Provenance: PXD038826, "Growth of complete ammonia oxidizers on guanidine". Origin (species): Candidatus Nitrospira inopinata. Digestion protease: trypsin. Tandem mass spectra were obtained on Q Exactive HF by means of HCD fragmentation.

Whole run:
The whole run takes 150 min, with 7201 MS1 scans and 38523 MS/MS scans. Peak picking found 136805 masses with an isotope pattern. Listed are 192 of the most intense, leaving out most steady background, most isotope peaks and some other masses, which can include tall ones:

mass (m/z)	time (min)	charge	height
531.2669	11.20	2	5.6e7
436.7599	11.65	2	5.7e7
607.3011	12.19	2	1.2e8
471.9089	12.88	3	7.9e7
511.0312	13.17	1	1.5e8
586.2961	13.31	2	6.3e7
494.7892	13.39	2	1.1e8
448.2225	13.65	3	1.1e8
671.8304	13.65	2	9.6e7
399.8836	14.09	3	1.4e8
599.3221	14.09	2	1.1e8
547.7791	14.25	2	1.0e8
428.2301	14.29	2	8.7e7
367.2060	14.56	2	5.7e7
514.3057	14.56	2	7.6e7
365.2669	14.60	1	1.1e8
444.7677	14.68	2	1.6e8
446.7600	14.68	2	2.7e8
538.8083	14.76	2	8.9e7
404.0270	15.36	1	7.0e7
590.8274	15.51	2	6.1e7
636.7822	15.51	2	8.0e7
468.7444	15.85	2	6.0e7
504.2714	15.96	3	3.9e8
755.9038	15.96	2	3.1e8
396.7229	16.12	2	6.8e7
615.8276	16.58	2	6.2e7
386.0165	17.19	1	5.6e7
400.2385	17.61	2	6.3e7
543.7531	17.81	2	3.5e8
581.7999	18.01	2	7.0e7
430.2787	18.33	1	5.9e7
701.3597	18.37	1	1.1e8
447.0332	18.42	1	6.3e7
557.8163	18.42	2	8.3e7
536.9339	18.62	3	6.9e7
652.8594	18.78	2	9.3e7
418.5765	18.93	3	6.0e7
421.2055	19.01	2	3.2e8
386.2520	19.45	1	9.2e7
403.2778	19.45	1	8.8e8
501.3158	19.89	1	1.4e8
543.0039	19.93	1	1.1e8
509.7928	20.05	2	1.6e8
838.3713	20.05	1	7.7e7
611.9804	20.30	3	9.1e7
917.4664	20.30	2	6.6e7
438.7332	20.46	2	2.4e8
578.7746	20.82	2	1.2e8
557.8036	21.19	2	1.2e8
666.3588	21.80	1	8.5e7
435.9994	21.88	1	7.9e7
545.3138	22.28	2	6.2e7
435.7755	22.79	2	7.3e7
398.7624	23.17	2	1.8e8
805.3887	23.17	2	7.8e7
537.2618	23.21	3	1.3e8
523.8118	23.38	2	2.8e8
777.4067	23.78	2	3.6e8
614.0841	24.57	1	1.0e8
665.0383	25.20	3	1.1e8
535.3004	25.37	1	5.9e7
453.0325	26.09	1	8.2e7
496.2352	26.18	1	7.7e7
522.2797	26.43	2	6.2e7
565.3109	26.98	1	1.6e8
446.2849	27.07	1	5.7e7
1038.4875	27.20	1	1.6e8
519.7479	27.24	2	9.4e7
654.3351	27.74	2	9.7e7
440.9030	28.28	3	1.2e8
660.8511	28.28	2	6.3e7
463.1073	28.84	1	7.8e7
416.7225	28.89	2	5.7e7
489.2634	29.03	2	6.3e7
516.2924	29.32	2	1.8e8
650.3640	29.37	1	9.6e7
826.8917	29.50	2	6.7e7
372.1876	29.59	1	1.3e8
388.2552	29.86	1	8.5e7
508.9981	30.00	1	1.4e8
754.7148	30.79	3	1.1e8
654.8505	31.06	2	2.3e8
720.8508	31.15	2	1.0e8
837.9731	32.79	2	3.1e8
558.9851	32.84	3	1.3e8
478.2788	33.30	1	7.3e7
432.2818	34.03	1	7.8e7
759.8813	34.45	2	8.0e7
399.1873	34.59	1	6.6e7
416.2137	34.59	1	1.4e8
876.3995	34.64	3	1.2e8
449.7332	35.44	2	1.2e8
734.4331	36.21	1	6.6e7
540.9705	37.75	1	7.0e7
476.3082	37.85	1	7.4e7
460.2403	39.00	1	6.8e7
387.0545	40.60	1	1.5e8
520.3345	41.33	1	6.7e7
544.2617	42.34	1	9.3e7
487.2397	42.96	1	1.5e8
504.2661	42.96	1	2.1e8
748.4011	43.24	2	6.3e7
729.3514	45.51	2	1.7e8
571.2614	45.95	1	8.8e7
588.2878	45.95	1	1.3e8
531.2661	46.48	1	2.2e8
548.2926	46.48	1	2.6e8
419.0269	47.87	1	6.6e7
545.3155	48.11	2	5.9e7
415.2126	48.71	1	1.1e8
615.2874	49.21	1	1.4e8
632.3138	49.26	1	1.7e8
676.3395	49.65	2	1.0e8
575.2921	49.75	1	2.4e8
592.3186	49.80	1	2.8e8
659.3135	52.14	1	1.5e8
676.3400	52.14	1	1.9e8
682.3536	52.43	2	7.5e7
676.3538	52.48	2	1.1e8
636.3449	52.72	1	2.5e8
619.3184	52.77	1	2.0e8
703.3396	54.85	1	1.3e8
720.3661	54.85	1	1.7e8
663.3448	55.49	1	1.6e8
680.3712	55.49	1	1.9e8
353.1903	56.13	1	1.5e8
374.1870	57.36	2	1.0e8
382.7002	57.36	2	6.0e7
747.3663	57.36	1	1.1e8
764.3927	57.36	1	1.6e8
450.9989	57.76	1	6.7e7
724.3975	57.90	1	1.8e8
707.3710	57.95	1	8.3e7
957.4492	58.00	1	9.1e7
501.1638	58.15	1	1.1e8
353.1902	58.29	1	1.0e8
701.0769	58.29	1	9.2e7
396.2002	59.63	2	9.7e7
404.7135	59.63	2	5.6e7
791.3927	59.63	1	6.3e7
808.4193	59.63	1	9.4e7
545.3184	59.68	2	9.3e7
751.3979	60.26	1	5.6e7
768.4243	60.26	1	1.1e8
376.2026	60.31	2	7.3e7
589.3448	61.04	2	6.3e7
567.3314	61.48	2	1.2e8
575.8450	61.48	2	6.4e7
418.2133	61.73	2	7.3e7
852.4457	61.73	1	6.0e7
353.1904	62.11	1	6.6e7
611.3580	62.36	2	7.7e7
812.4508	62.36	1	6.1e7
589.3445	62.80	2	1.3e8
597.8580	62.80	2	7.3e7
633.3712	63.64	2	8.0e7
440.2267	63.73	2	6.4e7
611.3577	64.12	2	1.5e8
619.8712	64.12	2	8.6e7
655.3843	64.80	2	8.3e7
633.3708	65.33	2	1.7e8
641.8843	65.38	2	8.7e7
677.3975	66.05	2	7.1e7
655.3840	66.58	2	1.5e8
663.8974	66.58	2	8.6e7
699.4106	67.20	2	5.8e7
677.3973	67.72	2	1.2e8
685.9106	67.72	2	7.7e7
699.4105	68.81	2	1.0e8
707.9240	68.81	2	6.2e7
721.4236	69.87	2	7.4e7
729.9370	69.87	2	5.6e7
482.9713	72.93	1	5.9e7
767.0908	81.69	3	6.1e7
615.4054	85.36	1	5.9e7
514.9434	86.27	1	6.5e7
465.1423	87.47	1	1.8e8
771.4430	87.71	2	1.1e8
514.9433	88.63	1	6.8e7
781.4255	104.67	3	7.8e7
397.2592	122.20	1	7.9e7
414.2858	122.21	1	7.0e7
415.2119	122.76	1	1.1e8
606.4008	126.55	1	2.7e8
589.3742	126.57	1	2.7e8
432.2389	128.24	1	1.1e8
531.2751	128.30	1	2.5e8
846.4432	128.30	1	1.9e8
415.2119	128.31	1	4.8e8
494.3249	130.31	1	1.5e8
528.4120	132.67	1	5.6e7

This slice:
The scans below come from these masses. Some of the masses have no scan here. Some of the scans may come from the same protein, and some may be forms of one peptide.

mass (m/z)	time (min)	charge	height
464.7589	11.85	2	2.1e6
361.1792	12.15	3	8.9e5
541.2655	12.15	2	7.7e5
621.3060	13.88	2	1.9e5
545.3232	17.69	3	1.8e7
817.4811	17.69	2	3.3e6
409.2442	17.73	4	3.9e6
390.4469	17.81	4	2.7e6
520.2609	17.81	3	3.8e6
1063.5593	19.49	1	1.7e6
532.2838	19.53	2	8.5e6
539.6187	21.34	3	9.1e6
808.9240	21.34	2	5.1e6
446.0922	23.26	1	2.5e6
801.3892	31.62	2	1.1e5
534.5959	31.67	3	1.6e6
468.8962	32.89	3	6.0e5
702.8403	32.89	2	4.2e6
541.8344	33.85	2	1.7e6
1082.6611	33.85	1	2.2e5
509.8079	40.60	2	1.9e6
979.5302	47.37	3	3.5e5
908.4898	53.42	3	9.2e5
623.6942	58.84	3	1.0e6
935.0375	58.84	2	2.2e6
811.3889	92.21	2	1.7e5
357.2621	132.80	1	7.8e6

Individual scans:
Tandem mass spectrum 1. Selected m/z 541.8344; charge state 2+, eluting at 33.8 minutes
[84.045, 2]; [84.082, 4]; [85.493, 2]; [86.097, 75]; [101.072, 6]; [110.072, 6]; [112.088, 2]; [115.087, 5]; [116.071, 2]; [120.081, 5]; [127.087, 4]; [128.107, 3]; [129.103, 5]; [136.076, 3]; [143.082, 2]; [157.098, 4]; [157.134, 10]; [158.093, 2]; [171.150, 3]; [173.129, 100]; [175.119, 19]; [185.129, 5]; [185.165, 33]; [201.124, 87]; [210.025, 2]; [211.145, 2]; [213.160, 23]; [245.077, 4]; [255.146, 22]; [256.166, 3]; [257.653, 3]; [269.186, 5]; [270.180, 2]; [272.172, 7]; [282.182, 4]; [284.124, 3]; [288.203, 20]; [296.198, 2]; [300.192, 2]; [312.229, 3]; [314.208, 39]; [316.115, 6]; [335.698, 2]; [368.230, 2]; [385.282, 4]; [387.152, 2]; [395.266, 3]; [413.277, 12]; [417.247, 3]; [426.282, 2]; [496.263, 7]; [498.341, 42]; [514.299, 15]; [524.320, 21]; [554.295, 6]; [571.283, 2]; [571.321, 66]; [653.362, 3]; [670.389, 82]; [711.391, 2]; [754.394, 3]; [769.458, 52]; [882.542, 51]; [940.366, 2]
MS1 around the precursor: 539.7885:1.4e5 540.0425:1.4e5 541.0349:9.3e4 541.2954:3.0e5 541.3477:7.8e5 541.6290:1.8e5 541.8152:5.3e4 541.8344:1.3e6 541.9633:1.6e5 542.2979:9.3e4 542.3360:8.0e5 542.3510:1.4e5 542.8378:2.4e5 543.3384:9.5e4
Identified fragments: y1 175.12 | y2 288.20 | y3 417.25 | y4 514.30 | y5 571.32 | y6 670.39 | y6 2+ 335.70 | y7 769.46 | y8 882.54 | b2 201.12 | b3 314.21 | b4 413.28 | y1-NH3 158.09 | y5-NH3 554.30 | y6-NH3 653.36 | b3-H2O 296.20 | b4-H2O 395.27 | a2 173.13 | a4 385.28 | int. VG-CO 129.10 | int. VG 157.10 | int. VI-CO 185.17 | int. VI 213.16 | int. VVG 256.17 | int. GPE 284.12 | int. VIV 312.23 | imm. E-H2O 84.05 | imm. L/I 86.10 | imm. R-NH3 112.09
ID: TVIVVGPELR (secure)
From: DNA-directed RNA polymerase subunit beta' (rpoC, A0A0S4KU45, Candidatus Nitrospira)

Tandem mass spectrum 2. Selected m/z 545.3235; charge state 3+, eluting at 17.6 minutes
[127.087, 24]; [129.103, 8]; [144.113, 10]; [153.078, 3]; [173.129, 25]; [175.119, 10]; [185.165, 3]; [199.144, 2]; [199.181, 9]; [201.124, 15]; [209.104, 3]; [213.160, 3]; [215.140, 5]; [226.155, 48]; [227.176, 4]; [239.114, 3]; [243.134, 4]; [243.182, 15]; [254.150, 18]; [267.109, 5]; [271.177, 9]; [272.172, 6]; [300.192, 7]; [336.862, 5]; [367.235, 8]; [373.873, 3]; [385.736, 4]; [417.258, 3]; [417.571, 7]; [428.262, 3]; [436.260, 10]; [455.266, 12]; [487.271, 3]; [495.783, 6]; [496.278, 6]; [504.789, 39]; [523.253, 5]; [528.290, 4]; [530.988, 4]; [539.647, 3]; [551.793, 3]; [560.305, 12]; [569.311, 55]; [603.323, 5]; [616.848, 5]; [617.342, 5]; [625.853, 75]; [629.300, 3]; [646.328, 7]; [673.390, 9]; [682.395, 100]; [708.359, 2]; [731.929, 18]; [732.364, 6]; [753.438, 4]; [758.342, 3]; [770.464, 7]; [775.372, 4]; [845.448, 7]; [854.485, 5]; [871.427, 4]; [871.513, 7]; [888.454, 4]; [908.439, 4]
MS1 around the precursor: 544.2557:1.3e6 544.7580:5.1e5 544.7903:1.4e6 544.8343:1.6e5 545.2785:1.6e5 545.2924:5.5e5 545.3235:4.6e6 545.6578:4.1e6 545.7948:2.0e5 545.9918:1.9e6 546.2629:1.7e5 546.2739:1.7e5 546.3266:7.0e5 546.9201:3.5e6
Identified fragments: y1 175.12 | y2 272.17 | y7 770.46 | y7 2+ 385.74 | y8 871.51 | y8 2+ 436.26 | y9 2+ 504.79 | y10 2+ 569.31 | y11 2+ 625.85 | y11 3+ 417.57 | y12 2+ 682.40 | y12 3+ 455.27 | y13 2+ 731.93 | b2 271.18 | y7-NH3 753.44 | y8-NH3 854.49 | y9-H2O 2+ 495.78 | y9-NH3 2+ 496.28 | y10-H2O 2+ 560.31 | y11-H2O 2+ 616.85 | y11-NH3 2+ 617.34 | b2-NH3 254.15 | b2-H2O 2+ 127.09 | b3-NH3 367.24 | b12-NH3 2+ 673.39 | a1 144.11 | a2 243.18 | parent-NH3 3+ 539.65 | int. VI-CO 185.17 | int. II-CO 199.18 | int. VI 213.16 | int. TL 215.14 | int. II 227.18 | int. HT 239.11 | int. IE 243.13 | int. EH 267.11
ID: K[Carbamyl]VIIEHTGATLRPR (probable)
From: DNA-directed RNA polymerase subunit beta' (rpoC, A0A0S4KU45, Candidatus Nitrospira)

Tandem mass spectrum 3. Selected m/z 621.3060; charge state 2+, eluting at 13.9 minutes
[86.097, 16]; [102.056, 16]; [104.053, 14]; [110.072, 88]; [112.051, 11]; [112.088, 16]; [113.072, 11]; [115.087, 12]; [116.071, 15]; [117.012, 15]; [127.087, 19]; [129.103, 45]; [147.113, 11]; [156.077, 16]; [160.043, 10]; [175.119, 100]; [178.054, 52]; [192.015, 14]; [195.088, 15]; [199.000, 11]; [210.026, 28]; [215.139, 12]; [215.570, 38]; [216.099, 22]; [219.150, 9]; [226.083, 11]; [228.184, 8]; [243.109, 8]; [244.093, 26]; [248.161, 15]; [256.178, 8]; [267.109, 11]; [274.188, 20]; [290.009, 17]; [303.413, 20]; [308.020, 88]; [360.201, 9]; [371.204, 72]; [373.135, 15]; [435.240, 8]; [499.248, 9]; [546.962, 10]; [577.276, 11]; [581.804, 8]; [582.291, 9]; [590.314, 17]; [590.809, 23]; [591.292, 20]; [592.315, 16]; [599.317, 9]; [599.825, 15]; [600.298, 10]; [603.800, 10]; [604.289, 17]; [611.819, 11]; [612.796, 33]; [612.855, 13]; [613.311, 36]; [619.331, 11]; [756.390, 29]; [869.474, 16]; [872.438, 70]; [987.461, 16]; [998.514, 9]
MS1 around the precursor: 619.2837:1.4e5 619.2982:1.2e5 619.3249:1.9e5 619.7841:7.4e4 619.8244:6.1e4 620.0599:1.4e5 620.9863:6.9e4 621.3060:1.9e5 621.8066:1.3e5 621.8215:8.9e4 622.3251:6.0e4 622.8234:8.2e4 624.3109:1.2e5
Identified fragments: y1 147.11 | y2 248.16 | y5 619.33 | y6 756.39 | y7 869.47 | y7 2+ 435.24 | y8 998.51 | b2 244.09 | b3 373.14 | y1-H2O 129.10 | b2-H2O 226.08 | a2 216.10 | parent-NH3 2+ 612.80 | imm. L/I 86.10 | imm. E 102.06 | imm. H 110.07
ID: NEEIHEELTK (probable)
From: DNA-directed RNA polymerase subunit beta' (rpoC, A0A0S4KU45, Candidatus Nitrospira)

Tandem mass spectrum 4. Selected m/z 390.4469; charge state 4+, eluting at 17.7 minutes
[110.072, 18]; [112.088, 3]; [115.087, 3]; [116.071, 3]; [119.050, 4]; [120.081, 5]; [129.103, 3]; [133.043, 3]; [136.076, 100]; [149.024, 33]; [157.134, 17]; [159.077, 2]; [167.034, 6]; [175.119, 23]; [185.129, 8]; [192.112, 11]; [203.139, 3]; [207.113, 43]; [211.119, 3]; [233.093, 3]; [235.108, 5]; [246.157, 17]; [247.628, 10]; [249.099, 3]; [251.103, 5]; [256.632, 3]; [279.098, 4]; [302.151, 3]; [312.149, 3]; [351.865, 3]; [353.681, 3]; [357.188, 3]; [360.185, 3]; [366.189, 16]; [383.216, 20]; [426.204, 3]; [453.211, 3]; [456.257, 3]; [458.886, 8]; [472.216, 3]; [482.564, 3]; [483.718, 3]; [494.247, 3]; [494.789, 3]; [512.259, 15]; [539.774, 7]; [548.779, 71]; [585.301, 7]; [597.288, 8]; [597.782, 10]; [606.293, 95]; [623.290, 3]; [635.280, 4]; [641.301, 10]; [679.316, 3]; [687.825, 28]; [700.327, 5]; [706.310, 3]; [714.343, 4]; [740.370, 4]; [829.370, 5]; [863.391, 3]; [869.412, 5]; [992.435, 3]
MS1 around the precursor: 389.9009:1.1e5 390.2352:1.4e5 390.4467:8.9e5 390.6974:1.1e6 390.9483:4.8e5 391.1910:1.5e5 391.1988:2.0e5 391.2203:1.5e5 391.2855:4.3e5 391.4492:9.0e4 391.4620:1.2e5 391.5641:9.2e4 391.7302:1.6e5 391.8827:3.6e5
Identified fragments: y1 175.12 | y2 246.16 | y3 383.22 | y3 2+ 192.11 | y4 512.26 | y4 2+ 256.63 | y5 641.30 | y6 740.37 | y7 869.41 | y9 2+ 548.78 | y9 3+ 366.19 | y10 2+ 606.29 | y11 2+ 687.83 | y11 3+ 458.89 | y12 3+ 482.56 | b2 185.13 | y4-H2O 494.25 | y4-H2O 2+ 247.63 | y5-H2O 623.29 | y5-H2O 2+ 312.15 | y7-H2O 2+ 426.20 | y9-H2O 2+ 539.77 | y10-H2O 2+ 597.29 | y10-NH3 2+ 597.78 | y11-NH3 2+ 679.32 | y12-H2O 2+ 714.34 | a2 157.13 | int. AY-CO 207.11 | int. AY 235.11 | int. YD-CO 251.10 | int. YD 279.10 | int. ARE 357.19 | int. AREV 456.26 | int. DARE 472.22 | imm. H 110.07 | imm. R-NH3 112.09 | imm. Y 136.08
ID: IAYDAREVEEHAR (secure)
From: DNA-directed RNA polymerase subunit beta' (rpoC, A0A0S4KU45, Candidatus Nitrospira)

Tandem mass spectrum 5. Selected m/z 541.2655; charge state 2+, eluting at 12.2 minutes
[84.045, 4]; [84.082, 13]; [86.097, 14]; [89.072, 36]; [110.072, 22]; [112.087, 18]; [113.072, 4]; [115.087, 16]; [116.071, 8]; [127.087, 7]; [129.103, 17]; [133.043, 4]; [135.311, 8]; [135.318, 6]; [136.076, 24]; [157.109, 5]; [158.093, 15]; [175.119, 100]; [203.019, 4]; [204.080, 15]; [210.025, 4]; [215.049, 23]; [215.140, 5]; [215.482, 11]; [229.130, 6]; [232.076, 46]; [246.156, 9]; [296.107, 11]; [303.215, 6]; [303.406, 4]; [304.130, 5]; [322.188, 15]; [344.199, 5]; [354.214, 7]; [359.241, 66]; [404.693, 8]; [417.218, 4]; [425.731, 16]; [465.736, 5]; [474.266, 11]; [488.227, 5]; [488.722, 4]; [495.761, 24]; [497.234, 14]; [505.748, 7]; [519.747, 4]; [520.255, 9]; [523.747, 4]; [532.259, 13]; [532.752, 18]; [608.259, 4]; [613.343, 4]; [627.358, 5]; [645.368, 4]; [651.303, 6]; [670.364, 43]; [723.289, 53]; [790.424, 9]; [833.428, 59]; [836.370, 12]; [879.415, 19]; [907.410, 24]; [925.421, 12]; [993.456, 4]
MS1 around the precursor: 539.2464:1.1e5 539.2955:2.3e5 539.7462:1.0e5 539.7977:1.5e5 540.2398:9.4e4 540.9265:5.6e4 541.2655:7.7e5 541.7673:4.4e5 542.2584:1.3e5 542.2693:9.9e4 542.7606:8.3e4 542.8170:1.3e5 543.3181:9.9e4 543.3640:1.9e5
Identified fragments: y1 175.12 | y2 246.16 | y3 359.24 | y4 474.27 | y6 2+ 344.20 | y7 2+ 425.73 | y8 2+ 505.75 | b2 232.08 | b5 608.26 | b6 723.29 | b7 836.37 | b8 907.41 | y1-H2O 157.11 | y1-NH3 158.09 | y2-NH3 229.13 | y5-NH3 613.34 | y6-NH3 670.36 | y7-NH3 833.43 | y7-NH3 2+ 417.22 | y8-NH3 993.46 | y8-NH3 2+ 497.23 | a2 204.08 | a8 879.42 | parent-H2O 2+ 532.26 | parent-NH3 2+ 532.75 | imm. L/I 86.10 | imm. R-NH3 112.09 | imm. C(cam) 133.04 | imm. Y 136.08
ID: AC[Carbamidomethyl]YGRDLAR (secure)
From: DNA-directed RNA polymerase subunit beta' (rpoC, A0A0S4KU45, Candidatus Nitrospira)

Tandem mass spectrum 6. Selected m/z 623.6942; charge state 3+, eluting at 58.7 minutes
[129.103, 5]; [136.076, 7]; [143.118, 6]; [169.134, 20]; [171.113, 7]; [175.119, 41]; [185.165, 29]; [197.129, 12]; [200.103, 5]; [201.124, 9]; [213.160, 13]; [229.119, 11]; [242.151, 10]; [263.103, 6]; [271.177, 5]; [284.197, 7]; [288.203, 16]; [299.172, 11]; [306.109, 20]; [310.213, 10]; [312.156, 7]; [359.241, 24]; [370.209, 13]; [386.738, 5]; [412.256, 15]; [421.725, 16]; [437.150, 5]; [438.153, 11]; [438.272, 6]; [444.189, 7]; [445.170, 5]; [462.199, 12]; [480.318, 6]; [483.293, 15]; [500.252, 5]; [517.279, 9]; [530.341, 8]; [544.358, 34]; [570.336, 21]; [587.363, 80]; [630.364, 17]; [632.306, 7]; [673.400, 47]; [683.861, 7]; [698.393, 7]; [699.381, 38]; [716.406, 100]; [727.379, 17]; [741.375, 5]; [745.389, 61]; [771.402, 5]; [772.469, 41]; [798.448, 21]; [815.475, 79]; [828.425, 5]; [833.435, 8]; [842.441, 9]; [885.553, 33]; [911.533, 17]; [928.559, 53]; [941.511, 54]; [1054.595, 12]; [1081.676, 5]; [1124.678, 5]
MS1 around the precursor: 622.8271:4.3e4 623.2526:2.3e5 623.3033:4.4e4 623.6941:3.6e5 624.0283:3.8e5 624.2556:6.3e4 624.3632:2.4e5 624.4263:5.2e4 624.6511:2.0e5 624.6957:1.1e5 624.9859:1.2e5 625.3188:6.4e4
Identified fragments: y1 175.12 | y2 288.20 | y3 359.24 | y4 530.34 | y5 587.36 | y6 716.41 | y7 815.48 | y8 928.56 | y10 1124.68 | b2 171.11 | b3 284.20 | b4 412.26 | b5 483.29 | b6 630.36 | b7 745.39 | b8 842.44 | b9 941.51 | b10 1054.60 | y2-NH3 271.18 | y5-NH3 570.34 | y6-H2O 698.39 | y6-NH3 699.38 | y7-NH3 798.45 | y8-NH3 911.53 | b7-H2O 727.38 | a2 143.12 | int. PV-CO 169.13 | int. VL-CO 185.17 | int. PV 197.13 | int. QA 200.10 | int. VE-CO 201.12 | int. VL 213.16 | int. VE 229.12 | int. IQ 242.15 | int. FD 263.10 | int. GIQ 299.17 | int. PVL 310.21 | int. DPV 312.16 | int. GIQA 370.21 | int. QAFD 462.20
ID: LGIQAFDPVLVEGK[Carbamyl]AIR (probable)
From: DNA-directed RNA polymerase subunit beta' (rpoC, A0A0S4KU45, Candidatus Nitrospira)

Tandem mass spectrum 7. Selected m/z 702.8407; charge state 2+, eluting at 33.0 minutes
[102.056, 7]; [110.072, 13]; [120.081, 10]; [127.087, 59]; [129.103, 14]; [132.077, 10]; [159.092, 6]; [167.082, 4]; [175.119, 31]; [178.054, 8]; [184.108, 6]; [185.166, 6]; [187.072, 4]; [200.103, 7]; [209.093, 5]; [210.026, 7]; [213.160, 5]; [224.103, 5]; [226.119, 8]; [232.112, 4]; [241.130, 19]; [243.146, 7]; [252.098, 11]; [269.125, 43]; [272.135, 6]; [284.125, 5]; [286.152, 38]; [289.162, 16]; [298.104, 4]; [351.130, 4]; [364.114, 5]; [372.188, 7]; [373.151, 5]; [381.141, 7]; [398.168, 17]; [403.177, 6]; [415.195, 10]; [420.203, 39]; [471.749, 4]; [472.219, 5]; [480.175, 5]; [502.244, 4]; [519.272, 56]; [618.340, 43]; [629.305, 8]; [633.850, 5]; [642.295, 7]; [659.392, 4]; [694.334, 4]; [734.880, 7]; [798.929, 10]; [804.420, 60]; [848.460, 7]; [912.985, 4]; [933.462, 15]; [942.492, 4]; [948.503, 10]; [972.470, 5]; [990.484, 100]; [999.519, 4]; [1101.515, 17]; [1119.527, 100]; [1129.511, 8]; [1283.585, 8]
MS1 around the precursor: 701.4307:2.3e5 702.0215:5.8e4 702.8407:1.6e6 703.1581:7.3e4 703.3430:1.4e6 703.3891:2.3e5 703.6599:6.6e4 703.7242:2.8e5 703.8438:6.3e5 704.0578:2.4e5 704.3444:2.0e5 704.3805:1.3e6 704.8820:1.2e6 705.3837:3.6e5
Identified fragments: y1 175.12 | y2 289.16 | y3 420.20 | y4 519.27 | y5 618.34 | y6 804.42 | y7 933.46 | y8 990.48 | y9 1119.53 | b2 286.15 | b3 415.20 | b4 472.22 | y2-NH3 272.14 | y3-NH3 403.18 | y4-NH3 502.24 | y8-H2O 972.47 | y9-H2O 1101.52 | b2-NH3 269.13 | b3-NH3 398.17 | int. EG 187.07 | int. GEW 373.15 | imm. E 102.06 | imm. W 159.09
ID: NK[Carbamyl]EGEWVVMNR (probable)
From: DNA-directed RNA polymerase subunit beta' (rpoC, A0A0S4KU45, Candidatus Nitrospira)

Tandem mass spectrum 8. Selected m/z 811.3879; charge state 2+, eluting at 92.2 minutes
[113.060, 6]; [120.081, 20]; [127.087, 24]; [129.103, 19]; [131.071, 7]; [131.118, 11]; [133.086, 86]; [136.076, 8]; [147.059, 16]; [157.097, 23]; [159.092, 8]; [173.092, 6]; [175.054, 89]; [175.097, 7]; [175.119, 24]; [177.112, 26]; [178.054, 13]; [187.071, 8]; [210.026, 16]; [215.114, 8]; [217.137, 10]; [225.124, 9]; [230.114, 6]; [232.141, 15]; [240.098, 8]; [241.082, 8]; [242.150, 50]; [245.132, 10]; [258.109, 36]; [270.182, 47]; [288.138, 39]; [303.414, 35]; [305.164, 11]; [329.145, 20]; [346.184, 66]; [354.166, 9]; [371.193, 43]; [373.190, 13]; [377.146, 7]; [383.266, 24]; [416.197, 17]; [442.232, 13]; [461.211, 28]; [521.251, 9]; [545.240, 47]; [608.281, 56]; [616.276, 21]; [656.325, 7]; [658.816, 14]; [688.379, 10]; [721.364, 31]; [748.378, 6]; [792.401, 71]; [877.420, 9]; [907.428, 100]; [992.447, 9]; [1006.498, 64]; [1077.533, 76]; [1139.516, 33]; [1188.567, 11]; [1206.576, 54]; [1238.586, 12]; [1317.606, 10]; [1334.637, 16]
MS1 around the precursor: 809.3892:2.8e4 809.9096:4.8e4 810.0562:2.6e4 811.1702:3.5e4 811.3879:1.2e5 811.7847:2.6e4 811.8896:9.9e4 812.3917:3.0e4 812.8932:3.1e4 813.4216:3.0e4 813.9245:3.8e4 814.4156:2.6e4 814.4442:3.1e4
Identified fragments: y1 175.12 | y2 232.14 | y3 346.18 | y4 461.21 | y5 608.28 | y6 721.36 | y7 792.40 | y8 907.43 | y9 1006.50 | y10 1077.53 | y11 1206.58 | y12 1334.64 | b1 175.05 | b2 288.14 | b3 416.20 | b4 545.24 | b5 616.28 | y2-NH3 215.11 | y11-H2O 1188.57 | y12-NH3 1317.61 | y12-H2O 2+ 658.82 | a1 147.06 | int. DA 187.07 | int. QE-CO 230.11 | int. QE-H2O 240.10 | int. LQ 242.15 | int. QE 258.11 | int. QEA 329.15 | int. LQE 371.19 | int. FDN 377.15 | int. LQEA 442.23 | imm. F 120.08
ID: [Carbamyl]-MLQEAVDALFDNGR (probable)
From: DNA-directed RNA polymerase subunit beta' (rpoC, A0A0S4KU45, Candidatus Nitrospira)

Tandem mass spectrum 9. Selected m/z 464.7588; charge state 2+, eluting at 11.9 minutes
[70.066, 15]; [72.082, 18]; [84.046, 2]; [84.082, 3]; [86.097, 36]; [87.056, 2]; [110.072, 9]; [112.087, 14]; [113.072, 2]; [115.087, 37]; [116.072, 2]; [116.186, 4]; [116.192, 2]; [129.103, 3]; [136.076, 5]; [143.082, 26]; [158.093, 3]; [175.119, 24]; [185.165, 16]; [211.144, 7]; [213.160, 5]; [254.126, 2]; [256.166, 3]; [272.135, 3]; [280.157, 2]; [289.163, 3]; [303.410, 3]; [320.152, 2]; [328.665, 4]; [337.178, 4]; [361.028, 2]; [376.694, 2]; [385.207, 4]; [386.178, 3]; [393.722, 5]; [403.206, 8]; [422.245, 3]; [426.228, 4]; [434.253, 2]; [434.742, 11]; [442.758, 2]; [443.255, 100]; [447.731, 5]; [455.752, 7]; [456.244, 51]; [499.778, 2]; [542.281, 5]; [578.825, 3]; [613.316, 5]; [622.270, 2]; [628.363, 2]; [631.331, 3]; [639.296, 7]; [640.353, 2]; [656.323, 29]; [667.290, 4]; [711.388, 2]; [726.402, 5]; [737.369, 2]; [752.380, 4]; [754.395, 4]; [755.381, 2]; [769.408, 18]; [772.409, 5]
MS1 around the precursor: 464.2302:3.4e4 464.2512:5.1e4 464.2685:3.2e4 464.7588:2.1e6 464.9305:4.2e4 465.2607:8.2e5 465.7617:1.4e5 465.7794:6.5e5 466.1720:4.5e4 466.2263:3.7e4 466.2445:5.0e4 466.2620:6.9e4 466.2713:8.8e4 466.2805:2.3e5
Identified fragments: y1 175.12 | y2 289.16 | y3 403.21 | y4 2+ 280.16 | y5 2+ 337.18 | y6 2+ 393.72 | b1 143.08 | b2 256.17 | b5 640.35 | b6 754.40 | y1-NH3 158.09 | y2-NH3 272.14 | y3-NH3 386.18 | y4-NH3 542.28 | y5-NH3 656.32 | y5-NH3 2+ 328.67 | y6-NH3 769.41 | y6-NH3 2+ 385.21 | b6-NH3 737.37 | a1 115.09 | a6 726.40 | parent-H2O 2+ 455.75 | parent-NH3 2+ 456.24 | imm. V 72.08 | imm. L/I 86.10 | imm. N 87.06 | imm. R-NH3 112.09
ID: [Carbamyl]-VINRNNR (probable)
From: DNA-directed RNA polymerase subunit beta' (rpoC, A0A0S4KU45, Candidatus Nitrospira)

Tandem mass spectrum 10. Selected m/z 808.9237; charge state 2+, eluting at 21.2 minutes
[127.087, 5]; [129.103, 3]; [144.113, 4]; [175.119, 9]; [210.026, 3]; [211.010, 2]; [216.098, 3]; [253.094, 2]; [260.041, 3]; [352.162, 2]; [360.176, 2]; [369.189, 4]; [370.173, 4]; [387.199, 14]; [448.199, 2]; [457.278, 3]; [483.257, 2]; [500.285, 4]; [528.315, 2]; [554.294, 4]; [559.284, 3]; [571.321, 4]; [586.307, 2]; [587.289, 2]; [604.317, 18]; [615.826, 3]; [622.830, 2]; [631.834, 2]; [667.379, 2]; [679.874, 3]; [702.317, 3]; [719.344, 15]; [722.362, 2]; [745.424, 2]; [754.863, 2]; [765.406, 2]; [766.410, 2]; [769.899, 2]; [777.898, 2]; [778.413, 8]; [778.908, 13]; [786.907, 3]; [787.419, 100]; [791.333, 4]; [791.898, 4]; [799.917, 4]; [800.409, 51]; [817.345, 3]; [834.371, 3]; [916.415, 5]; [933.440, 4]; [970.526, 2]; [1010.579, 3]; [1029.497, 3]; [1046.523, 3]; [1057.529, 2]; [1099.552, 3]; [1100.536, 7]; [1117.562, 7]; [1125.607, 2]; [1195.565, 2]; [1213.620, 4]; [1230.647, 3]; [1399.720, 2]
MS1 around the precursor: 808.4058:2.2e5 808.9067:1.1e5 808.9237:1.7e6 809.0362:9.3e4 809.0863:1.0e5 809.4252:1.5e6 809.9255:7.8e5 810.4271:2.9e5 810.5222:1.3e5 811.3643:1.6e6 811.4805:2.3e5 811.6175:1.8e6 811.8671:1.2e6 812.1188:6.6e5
Identified fragments: y1 175.12 | y5 604.32 | y6 719.34 | y7 834.37 | y8 933.44 | y9 1046.52 | y10 1117.56 | y10 2+ 559.28 | y11 1230.65 | y11 2+ 615.83 | b2 216.10 | b3 387.20 | b4 500.29 | b5 571.32 | y5-H2O 586.31 | y5-NH3 587.29 | y6-NH3 702.32 | y7-NH3 817.35 | y8-NH3 916.42 | y9-NH3 1029.50 | y10-H2O 1099.55 | y10-NH3 1100.54 | y11-NH3 1213.62 | b3-H2O 369.19 | b3-NH3 370.17 | b4-NH3 483.26 | b5-NH3 554.29 | b6-NH3 667.38 | parent-H2O 2+ 799.92 | parent-NH3 2+ 800.41 | int. TK[Carbamyl]IA 457.28
ID: NTK[Carbamyl]IAIVDDSGRER (probable)
From: DNA-directed RNA polymerase subunit beta' (rpoC, A0A0S4KU45, Candidatus Nitrospira)

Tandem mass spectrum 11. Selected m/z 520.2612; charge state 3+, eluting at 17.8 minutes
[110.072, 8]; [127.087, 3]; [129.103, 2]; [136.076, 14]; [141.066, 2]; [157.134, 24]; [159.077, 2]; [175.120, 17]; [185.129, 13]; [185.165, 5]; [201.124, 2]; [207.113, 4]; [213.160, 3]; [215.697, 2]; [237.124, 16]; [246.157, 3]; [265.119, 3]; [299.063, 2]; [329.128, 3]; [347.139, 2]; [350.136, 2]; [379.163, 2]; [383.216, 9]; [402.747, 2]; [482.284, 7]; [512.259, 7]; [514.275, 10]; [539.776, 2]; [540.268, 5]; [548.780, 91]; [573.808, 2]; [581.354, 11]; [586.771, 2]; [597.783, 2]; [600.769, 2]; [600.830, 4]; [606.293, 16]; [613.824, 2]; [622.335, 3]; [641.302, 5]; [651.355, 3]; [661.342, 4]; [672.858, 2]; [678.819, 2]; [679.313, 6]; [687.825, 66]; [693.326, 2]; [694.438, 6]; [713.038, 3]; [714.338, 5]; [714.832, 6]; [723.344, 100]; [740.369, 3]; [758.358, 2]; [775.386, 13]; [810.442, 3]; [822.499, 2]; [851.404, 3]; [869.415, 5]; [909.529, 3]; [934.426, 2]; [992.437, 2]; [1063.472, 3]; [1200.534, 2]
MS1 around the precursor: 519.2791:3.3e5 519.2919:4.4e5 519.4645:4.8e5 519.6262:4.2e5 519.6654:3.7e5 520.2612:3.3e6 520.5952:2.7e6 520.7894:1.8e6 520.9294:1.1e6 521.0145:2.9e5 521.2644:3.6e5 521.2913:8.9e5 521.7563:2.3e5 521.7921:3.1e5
Same neutral mass as scan 4, in a different charge state and at about the same time. Shared peaks include that scan's y3, y4, y5, y6, y7, y9 2+, y10 2+ and y11 2+.
Identified fragments: y1 175.12 | y2 246.16 | y3 383.22 | y4 512.26 | y5 641.30 | y6 740.37 | y7 869.42 | y9 2+ 548.78 | y10 2+ 606.29 | y11 2+ 687.83 | y12 2+ 723.34 | b2 185.13 | y7-H2O 851.40 | y9-H2O 2+ 539.78 | y9-NH3 2+ 540.27 | y10-NH3 2+ 597.78 | y11-H2O 2+ 678.82 | y11-NH3 2+ 679.31 | y12-H2O 2+ 714.34 | y12-NH3 2+ 714.83 | a2 157.13 | int. AYD 350.14 | imm. H 110.07 | imm. Y 136.08
ID: IAYDAREVEEHAR (secure)
From: DNA-directed RNA polymerase subunit beta' (rpoC, A0A0S4KU45, Candidatus Nitrospira)

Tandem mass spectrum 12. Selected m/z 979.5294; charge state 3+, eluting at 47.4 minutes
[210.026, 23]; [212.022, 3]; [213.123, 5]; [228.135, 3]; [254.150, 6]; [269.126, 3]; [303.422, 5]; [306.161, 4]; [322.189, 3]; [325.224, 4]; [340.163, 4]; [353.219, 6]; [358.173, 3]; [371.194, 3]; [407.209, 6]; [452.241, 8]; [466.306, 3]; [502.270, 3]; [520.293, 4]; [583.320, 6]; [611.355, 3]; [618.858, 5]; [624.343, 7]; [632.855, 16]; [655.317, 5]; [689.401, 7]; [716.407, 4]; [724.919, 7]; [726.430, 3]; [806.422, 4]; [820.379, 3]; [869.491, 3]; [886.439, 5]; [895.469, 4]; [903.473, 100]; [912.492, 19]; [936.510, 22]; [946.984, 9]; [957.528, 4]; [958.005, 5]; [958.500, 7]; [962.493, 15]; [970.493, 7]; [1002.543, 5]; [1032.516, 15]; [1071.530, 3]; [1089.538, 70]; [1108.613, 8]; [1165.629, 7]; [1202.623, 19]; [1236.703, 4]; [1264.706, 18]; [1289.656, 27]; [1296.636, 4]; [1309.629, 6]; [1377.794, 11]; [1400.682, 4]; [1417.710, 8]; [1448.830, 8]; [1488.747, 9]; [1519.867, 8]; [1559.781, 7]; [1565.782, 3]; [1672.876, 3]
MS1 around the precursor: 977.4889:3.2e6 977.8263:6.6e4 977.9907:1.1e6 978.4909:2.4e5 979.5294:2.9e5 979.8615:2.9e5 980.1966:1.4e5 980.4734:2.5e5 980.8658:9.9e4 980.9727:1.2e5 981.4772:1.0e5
Identified fragments: y2 306.16 | y3 407.21 | y4 520.29 | y7 806.42 | y8 903.47 | y8 2+ 452.24 | y9 1032.52 | y10 1089.54 | y11 1202.62 | y12 1289.66 | y13 1417.71 | y14 1488.75 | y15 1559.78 | y16 1672.88 | b6 726.43 | b8 912.49 | b10 1108.61 | b11 1165.63 | b11 2+ 583.32 | b12 1264.71 | b12 2+ 632.86 | b13 1377.79 | b13 2+ 689.40 | b14 1448.83 | b14 2+ 724.92 | b15 1519.87 | y8-NH3 886.44 | y10-H2O 1071.53 | y13-NH3 1400.68 | b8-NH3 895.47 | b12-NH3 2+ 624.34 | b14-NH3 2+ 716.41 | a12 1236.70 | int. PVG 254.15 | int. EK[Carbamyl]G-H2O 340.16 | int. PVGV 353.22 | int. EK[Carbamyl]G 358.17 | int. PVGVI 466.31
ID: GRLVEK[Carbamyl]GEPVGVIAAQSIGEPGTQLTMR (probable)
From: DNA-directed RNA polymerase subunit beta' (rpoC, A0A0S4KU45, Candidatus Nitrospira)

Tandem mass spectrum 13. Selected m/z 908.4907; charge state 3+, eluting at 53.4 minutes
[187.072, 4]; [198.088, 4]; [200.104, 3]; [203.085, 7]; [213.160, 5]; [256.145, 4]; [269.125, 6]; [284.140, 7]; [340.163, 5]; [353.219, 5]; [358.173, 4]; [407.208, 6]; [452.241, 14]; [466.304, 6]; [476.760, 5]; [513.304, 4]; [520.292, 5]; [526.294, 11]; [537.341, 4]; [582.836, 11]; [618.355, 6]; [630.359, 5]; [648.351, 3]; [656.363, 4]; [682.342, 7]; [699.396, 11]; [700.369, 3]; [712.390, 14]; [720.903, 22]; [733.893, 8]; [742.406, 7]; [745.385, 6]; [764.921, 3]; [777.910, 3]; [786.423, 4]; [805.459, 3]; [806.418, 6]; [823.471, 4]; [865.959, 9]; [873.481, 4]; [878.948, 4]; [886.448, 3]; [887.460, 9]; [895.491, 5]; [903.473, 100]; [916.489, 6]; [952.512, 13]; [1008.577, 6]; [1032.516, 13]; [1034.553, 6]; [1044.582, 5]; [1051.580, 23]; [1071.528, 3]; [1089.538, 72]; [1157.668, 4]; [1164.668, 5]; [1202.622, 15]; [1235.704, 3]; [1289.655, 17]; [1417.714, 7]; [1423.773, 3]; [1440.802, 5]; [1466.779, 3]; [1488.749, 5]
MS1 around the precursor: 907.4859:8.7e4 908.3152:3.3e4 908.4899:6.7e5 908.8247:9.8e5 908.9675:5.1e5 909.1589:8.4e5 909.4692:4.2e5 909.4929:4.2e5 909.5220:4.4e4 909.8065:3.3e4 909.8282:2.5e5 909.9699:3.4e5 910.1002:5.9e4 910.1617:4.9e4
Relative to scan 12, this peptide measures about 213.12 Da lighter. Shared peaks include scan 12's y8, y8 2+, y9, y10, y11, y12, y13 and y14. Shifted by that mass, divided by the ion's charge: scan 12's b6 to 513.30 (b4 here), b10 to 895.49 (b8 here), b11 to 952.51 (b9 here), b11 2+ to 476.76 (b9 2+ here), b12 to 1051.58 (b10 here).
Identified fragments: y3 407.21 | y4 520.29 | y5 648.35 | y7 806.42 | y8 903.47 | y8 2+ 452.24 | y9 1032.52 | y10 1089.54 | y11 1202.62 | y12 1289.66 | y13 1417.71 | y14 1488.75 | b2 213.16 | b4 513.30 | b8 895.49 | b9 952.51 | b9 2+ 476.76 | b10 1051.58 | b10 2+ 526.29 | b11 1164.67 | b11 2+ 582.84 | b12 1235.70 | b12 2+ 618.36 | y8-NH3 886.45 | y10-H2O 1071.53 | b6-NH3 682.34 | b10-NH3 1034.55 | int. GE 187.07 | int. AQ 200.10 | int. EK[Carbamyl]G-H2O 340.16 | int. PVGV 353.22 | int. EK[Carbamyl]G 358.17 | int. PVGVI 466.30 | int. PVGVIA 537.34
ID: LVEK[Carbamyl]GEPVGVIAAQSIGEPGTQLTMR (uncertain); [Carbamyl]-LVEKGEPVGVIAAQSIGEPGTQLTMR (outside chance)
From: DNA-directed RNA polymerase subunit beta' (rpoC, A0A0S4KU45, Candidatus Nitrospira), if the peptide is right

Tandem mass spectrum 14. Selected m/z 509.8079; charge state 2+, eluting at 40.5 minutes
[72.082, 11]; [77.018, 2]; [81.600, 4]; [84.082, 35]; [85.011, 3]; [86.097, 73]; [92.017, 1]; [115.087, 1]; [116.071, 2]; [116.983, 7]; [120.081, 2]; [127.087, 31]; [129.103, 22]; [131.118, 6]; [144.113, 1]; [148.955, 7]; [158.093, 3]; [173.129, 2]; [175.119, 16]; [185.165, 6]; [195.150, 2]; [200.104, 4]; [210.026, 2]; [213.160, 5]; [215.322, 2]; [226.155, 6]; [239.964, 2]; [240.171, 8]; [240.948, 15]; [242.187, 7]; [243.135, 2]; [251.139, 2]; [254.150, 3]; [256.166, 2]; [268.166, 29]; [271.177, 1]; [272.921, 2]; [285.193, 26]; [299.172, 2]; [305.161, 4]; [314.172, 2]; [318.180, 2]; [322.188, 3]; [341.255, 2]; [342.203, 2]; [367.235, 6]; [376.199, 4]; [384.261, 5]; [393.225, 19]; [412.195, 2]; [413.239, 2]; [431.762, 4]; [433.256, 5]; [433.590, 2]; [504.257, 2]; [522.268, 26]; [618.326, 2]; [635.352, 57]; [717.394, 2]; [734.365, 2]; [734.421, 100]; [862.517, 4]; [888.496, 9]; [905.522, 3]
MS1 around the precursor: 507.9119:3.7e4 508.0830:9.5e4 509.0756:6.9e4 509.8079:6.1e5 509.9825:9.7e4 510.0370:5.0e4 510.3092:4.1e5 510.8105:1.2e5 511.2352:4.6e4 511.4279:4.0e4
Identified fragments: y1 175.12 | y2 322.19 | y3 393.23 | y4 522.27 | y5 635.35 | y5 2+ 318.18 | y6 734.42 | y7 905.52 | b2 285.19 | b3 384.26 | y1-NH3 158.09 | y2-NH3 305.16 | y3-NH3 376.20 | y4-H2O 504.26 | y5-NH3 618.33 | y6-NH3 717.39 | y7-NH3 888.50 | b2-NH3 268.17 | b3-NH3 367.24 | b4-H2O 2+ 240.17 | int. VL-CO 185.17 | int. VL 213.16 | int. LE 243.14 | int. K[Carbamyl]V 271.18 | int. LEA 314.17 | int. VLE 342.20 | int. VLEA 413.24 | imm. V 72.08 | imm. L/I 86.10 | imm. F 120.08
ID: LK[Carbamyl]VLEAFR (uncertain); [Carbamyl]-LKVLEAFR (uncertain)
From: DNA-directed RNA polymerase subunit beta' (rpoC, A0A0S4KU45, Candidatus Nitrospira)

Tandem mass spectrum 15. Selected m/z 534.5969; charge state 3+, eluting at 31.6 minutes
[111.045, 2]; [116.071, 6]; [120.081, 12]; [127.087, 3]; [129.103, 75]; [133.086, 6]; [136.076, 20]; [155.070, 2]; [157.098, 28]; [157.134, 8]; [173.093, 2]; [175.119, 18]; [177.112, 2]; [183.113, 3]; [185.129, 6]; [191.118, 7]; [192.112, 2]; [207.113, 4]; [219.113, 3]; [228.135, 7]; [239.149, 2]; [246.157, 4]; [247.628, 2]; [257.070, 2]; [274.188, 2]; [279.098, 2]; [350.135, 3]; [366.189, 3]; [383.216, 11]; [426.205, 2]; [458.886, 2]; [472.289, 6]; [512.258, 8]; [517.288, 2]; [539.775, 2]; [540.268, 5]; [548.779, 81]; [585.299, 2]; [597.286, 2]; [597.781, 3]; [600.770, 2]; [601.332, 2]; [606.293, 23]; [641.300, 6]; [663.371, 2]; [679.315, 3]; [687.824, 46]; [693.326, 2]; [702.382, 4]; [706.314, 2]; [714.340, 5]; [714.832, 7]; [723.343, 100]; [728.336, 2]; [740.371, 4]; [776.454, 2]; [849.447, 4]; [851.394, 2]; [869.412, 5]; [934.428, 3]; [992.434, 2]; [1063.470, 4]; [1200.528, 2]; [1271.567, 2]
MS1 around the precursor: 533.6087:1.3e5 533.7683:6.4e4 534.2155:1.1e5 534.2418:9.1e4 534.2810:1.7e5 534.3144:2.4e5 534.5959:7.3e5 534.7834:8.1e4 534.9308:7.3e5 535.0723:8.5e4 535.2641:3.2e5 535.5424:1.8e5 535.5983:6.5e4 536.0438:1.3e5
Compared with scan 11, the neutral mass is about 43.01 Da heavier. Shared peaks include scan 11's y4, y5, y6, y7, y9 2+, y10 2+, y11 2+ and y12 2+. Shifted by that mass: that scan's b2 to 228.14.
Identified fragments: y1 175.12 | y2 246.16 | y3 383.22 | y3 2+ 192.11 | y4 512.26 | y5 641.30 | y6 740.37 | y7 869.41 | y9 2+ 548.78 | y10 2+ 606.29 | y11 2+ 687.82 | y11 3+ 458.89 | y12 2+ 723.34 | b1 157.10 | b2 228.14 | y3-NH3 366.19 | y4-H2O 2+ 247.63 | y7-H2O 2+ 426.21 | y9-H2O 2+ 539.78 | y9-NH3 2+ 540.27 | y10-H2O 2+ 597.29 | y10-NH3 2+ 597.78 | y11-NH3 2+ 679.32 | y12-NH3 2+ 714.83 | a1 129.10 | int. YD 279.10 | int. AYD 350.14 | imm. Y 136.08
ID: [Carbamyl]-IAYDAREVEEHAR (probable)
From: DNA-directed RNA polymerase subunit beta' (rpoC, A0A0S4KU45, Candidatus Nitrospira)

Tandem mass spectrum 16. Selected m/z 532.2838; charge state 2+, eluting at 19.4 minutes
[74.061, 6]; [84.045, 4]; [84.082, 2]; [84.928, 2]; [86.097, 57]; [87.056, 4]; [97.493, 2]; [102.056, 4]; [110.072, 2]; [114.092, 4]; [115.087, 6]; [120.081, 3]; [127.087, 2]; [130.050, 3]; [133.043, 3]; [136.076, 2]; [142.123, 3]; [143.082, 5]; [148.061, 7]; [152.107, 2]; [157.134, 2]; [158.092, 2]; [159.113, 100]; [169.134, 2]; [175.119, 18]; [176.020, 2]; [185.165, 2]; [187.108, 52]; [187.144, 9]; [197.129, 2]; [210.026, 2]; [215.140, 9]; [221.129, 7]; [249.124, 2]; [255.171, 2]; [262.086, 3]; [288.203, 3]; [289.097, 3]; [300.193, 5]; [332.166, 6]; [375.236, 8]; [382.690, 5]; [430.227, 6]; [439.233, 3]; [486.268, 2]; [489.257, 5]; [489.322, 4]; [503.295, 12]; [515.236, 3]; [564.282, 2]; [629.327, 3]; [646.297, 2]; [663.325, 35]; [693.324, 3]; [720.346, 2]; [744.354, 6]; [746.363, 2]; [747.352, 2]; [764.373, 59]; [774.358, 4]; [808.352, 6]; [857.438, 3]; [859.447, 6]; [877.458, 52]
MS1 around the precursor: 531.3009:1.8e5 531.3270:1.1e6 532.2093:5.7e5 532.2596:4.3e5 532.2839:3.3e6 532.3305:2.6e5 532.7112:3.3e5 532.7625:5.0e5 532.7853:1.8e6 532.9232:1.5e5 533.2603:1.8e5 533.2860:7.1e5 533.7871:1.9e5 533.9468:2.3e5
Identified fragments: y1 175.12 | y2 288.20 | y3 375.24 | y4 503.30 | y5 663.33 | y5 2+ 332.17 | y6 764.37 | y6 2+ 382.69 | y7 877.46 | y7 2+ 439.23 | b2 187.11 | b3 300.19 | y1-NH3 158.09 | y4-NH3 486.27 | y5-NH3 646.30 | y6-H2O 746.36 | y6-NH3 747.35 | y7-H2O 859.45 | y7-H2O 2+ 430.23 | a2 159.11 | int. LT-CO 187.14 | int. LT-H2O 197.13 | int. LT 215.14 | int. TC[Carbamidomethyl] 262.09 | int. C[Carbamidomethyl]Q 289.10 | imm. T 74.06 | imm. Q-NH3 84.05 | imm. L/I 86.10 | imm. C(cam) 133.04
ID: SVLTC[Carbamidomethyl]QSIR (secure)
From: DNA-directed RNA polymerase subunit beta' (rpoC, A0A0S4KU45, Candidatus Nitrospira)

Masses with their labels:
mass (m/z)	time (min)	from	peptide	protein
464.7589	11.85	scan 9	[Carbamyl]-VINRNNR	rpoC
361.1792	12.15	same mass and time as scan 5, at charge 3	AC[Carbamidomethyl]YGRDLAR	rpoC
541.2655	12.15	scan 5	AC[Carbamidomethyl]YGRDLAR	rpoC
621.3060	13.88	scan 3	NEEIHEELTK	rpoC
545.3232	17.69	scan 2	K[Carbamyl]VIIEHTGATLRPR	rpoC
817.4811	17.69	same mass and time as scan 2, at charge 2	K[Carbamyl]VIIEHTGATLRPR	rpoC
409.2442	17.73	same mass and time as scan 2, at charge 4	K[Carbamyl]VIIEHTGATLRPR	rpoC
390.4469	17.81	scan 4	IAYDAREVEEHAR	rpoC
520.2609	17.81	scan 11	IAYDAREVEEHAR	rpoC
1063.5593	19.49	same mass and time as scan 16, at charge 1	SVLTC[Carbamidomethyl]QSIR	rpoC
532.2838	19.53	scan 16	SVLTC[Carbamidomethyl]QSIR	rpoC
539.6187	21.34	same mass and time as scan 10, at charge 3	NTK[Carbamyl]IAIVDDSGRER	rpoC
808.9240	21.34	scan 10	NTK[Carbamyl]IAIVDDSGRER	rpoC
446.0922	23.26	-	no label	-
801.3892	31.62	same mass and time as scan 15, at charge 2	[Carbamyl]-IAYDAREVEEHAR	rpoC
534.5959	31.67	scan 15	[Carbamyl]-IAYDAREVEEHAR	rpoC
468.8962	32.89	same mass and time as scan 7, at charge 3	NK[Carbamyl]EGEWVVMNR	rpoC
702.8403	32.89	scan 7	NK[Carbamyl]EGEWVVMNR	rpoC
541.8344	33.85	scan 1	TVIVVGPELR	rpoC
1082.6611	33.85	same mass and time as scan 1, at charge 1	TVIVVGPELR	rpoC
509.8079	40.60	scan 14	LK[Carbamyl]VLEAFR (site uncertain)	rpoC
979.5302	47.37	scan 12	GRLVEK[Carbamyl]GEPVGVIAAQSIGEPGTQLTMR	rpoC
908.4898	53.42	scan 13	LVEK[Carbamyl]GEPVGVIAAQSIGEPGTQLTMR (uncertain)	rpoC, if the peptide is right
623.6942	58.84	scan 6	LGIQAFDPVLVEGK[Carbamyl]AIR	rpoC
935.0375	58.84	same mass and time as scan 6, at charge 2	LGIQAFDPVLVEGK[Carbamyl]AIR	rpoC
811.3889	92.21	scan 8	[Carbamyl]-MLQEAVDALFDNGR	rpoC
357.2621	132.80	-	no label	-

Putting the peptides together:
- Scans 1, 2, 3, 4, 5, 6, 7, 8, 9, 10, 11, 12, 14, 15 and 16: 13 peptides of DNA-directed RNA polymerase subunit beta' (rpoC, A0A0S4KU45, Candidatus Nitrospira). These scans cover residues 222-229, 273-279, 299-312, 354-363, 433-449, 536-548, 843-852, 866-874, 879-915, 962-986 and 1053-1066 of its 1395 residues. Scan 13 may belong here too.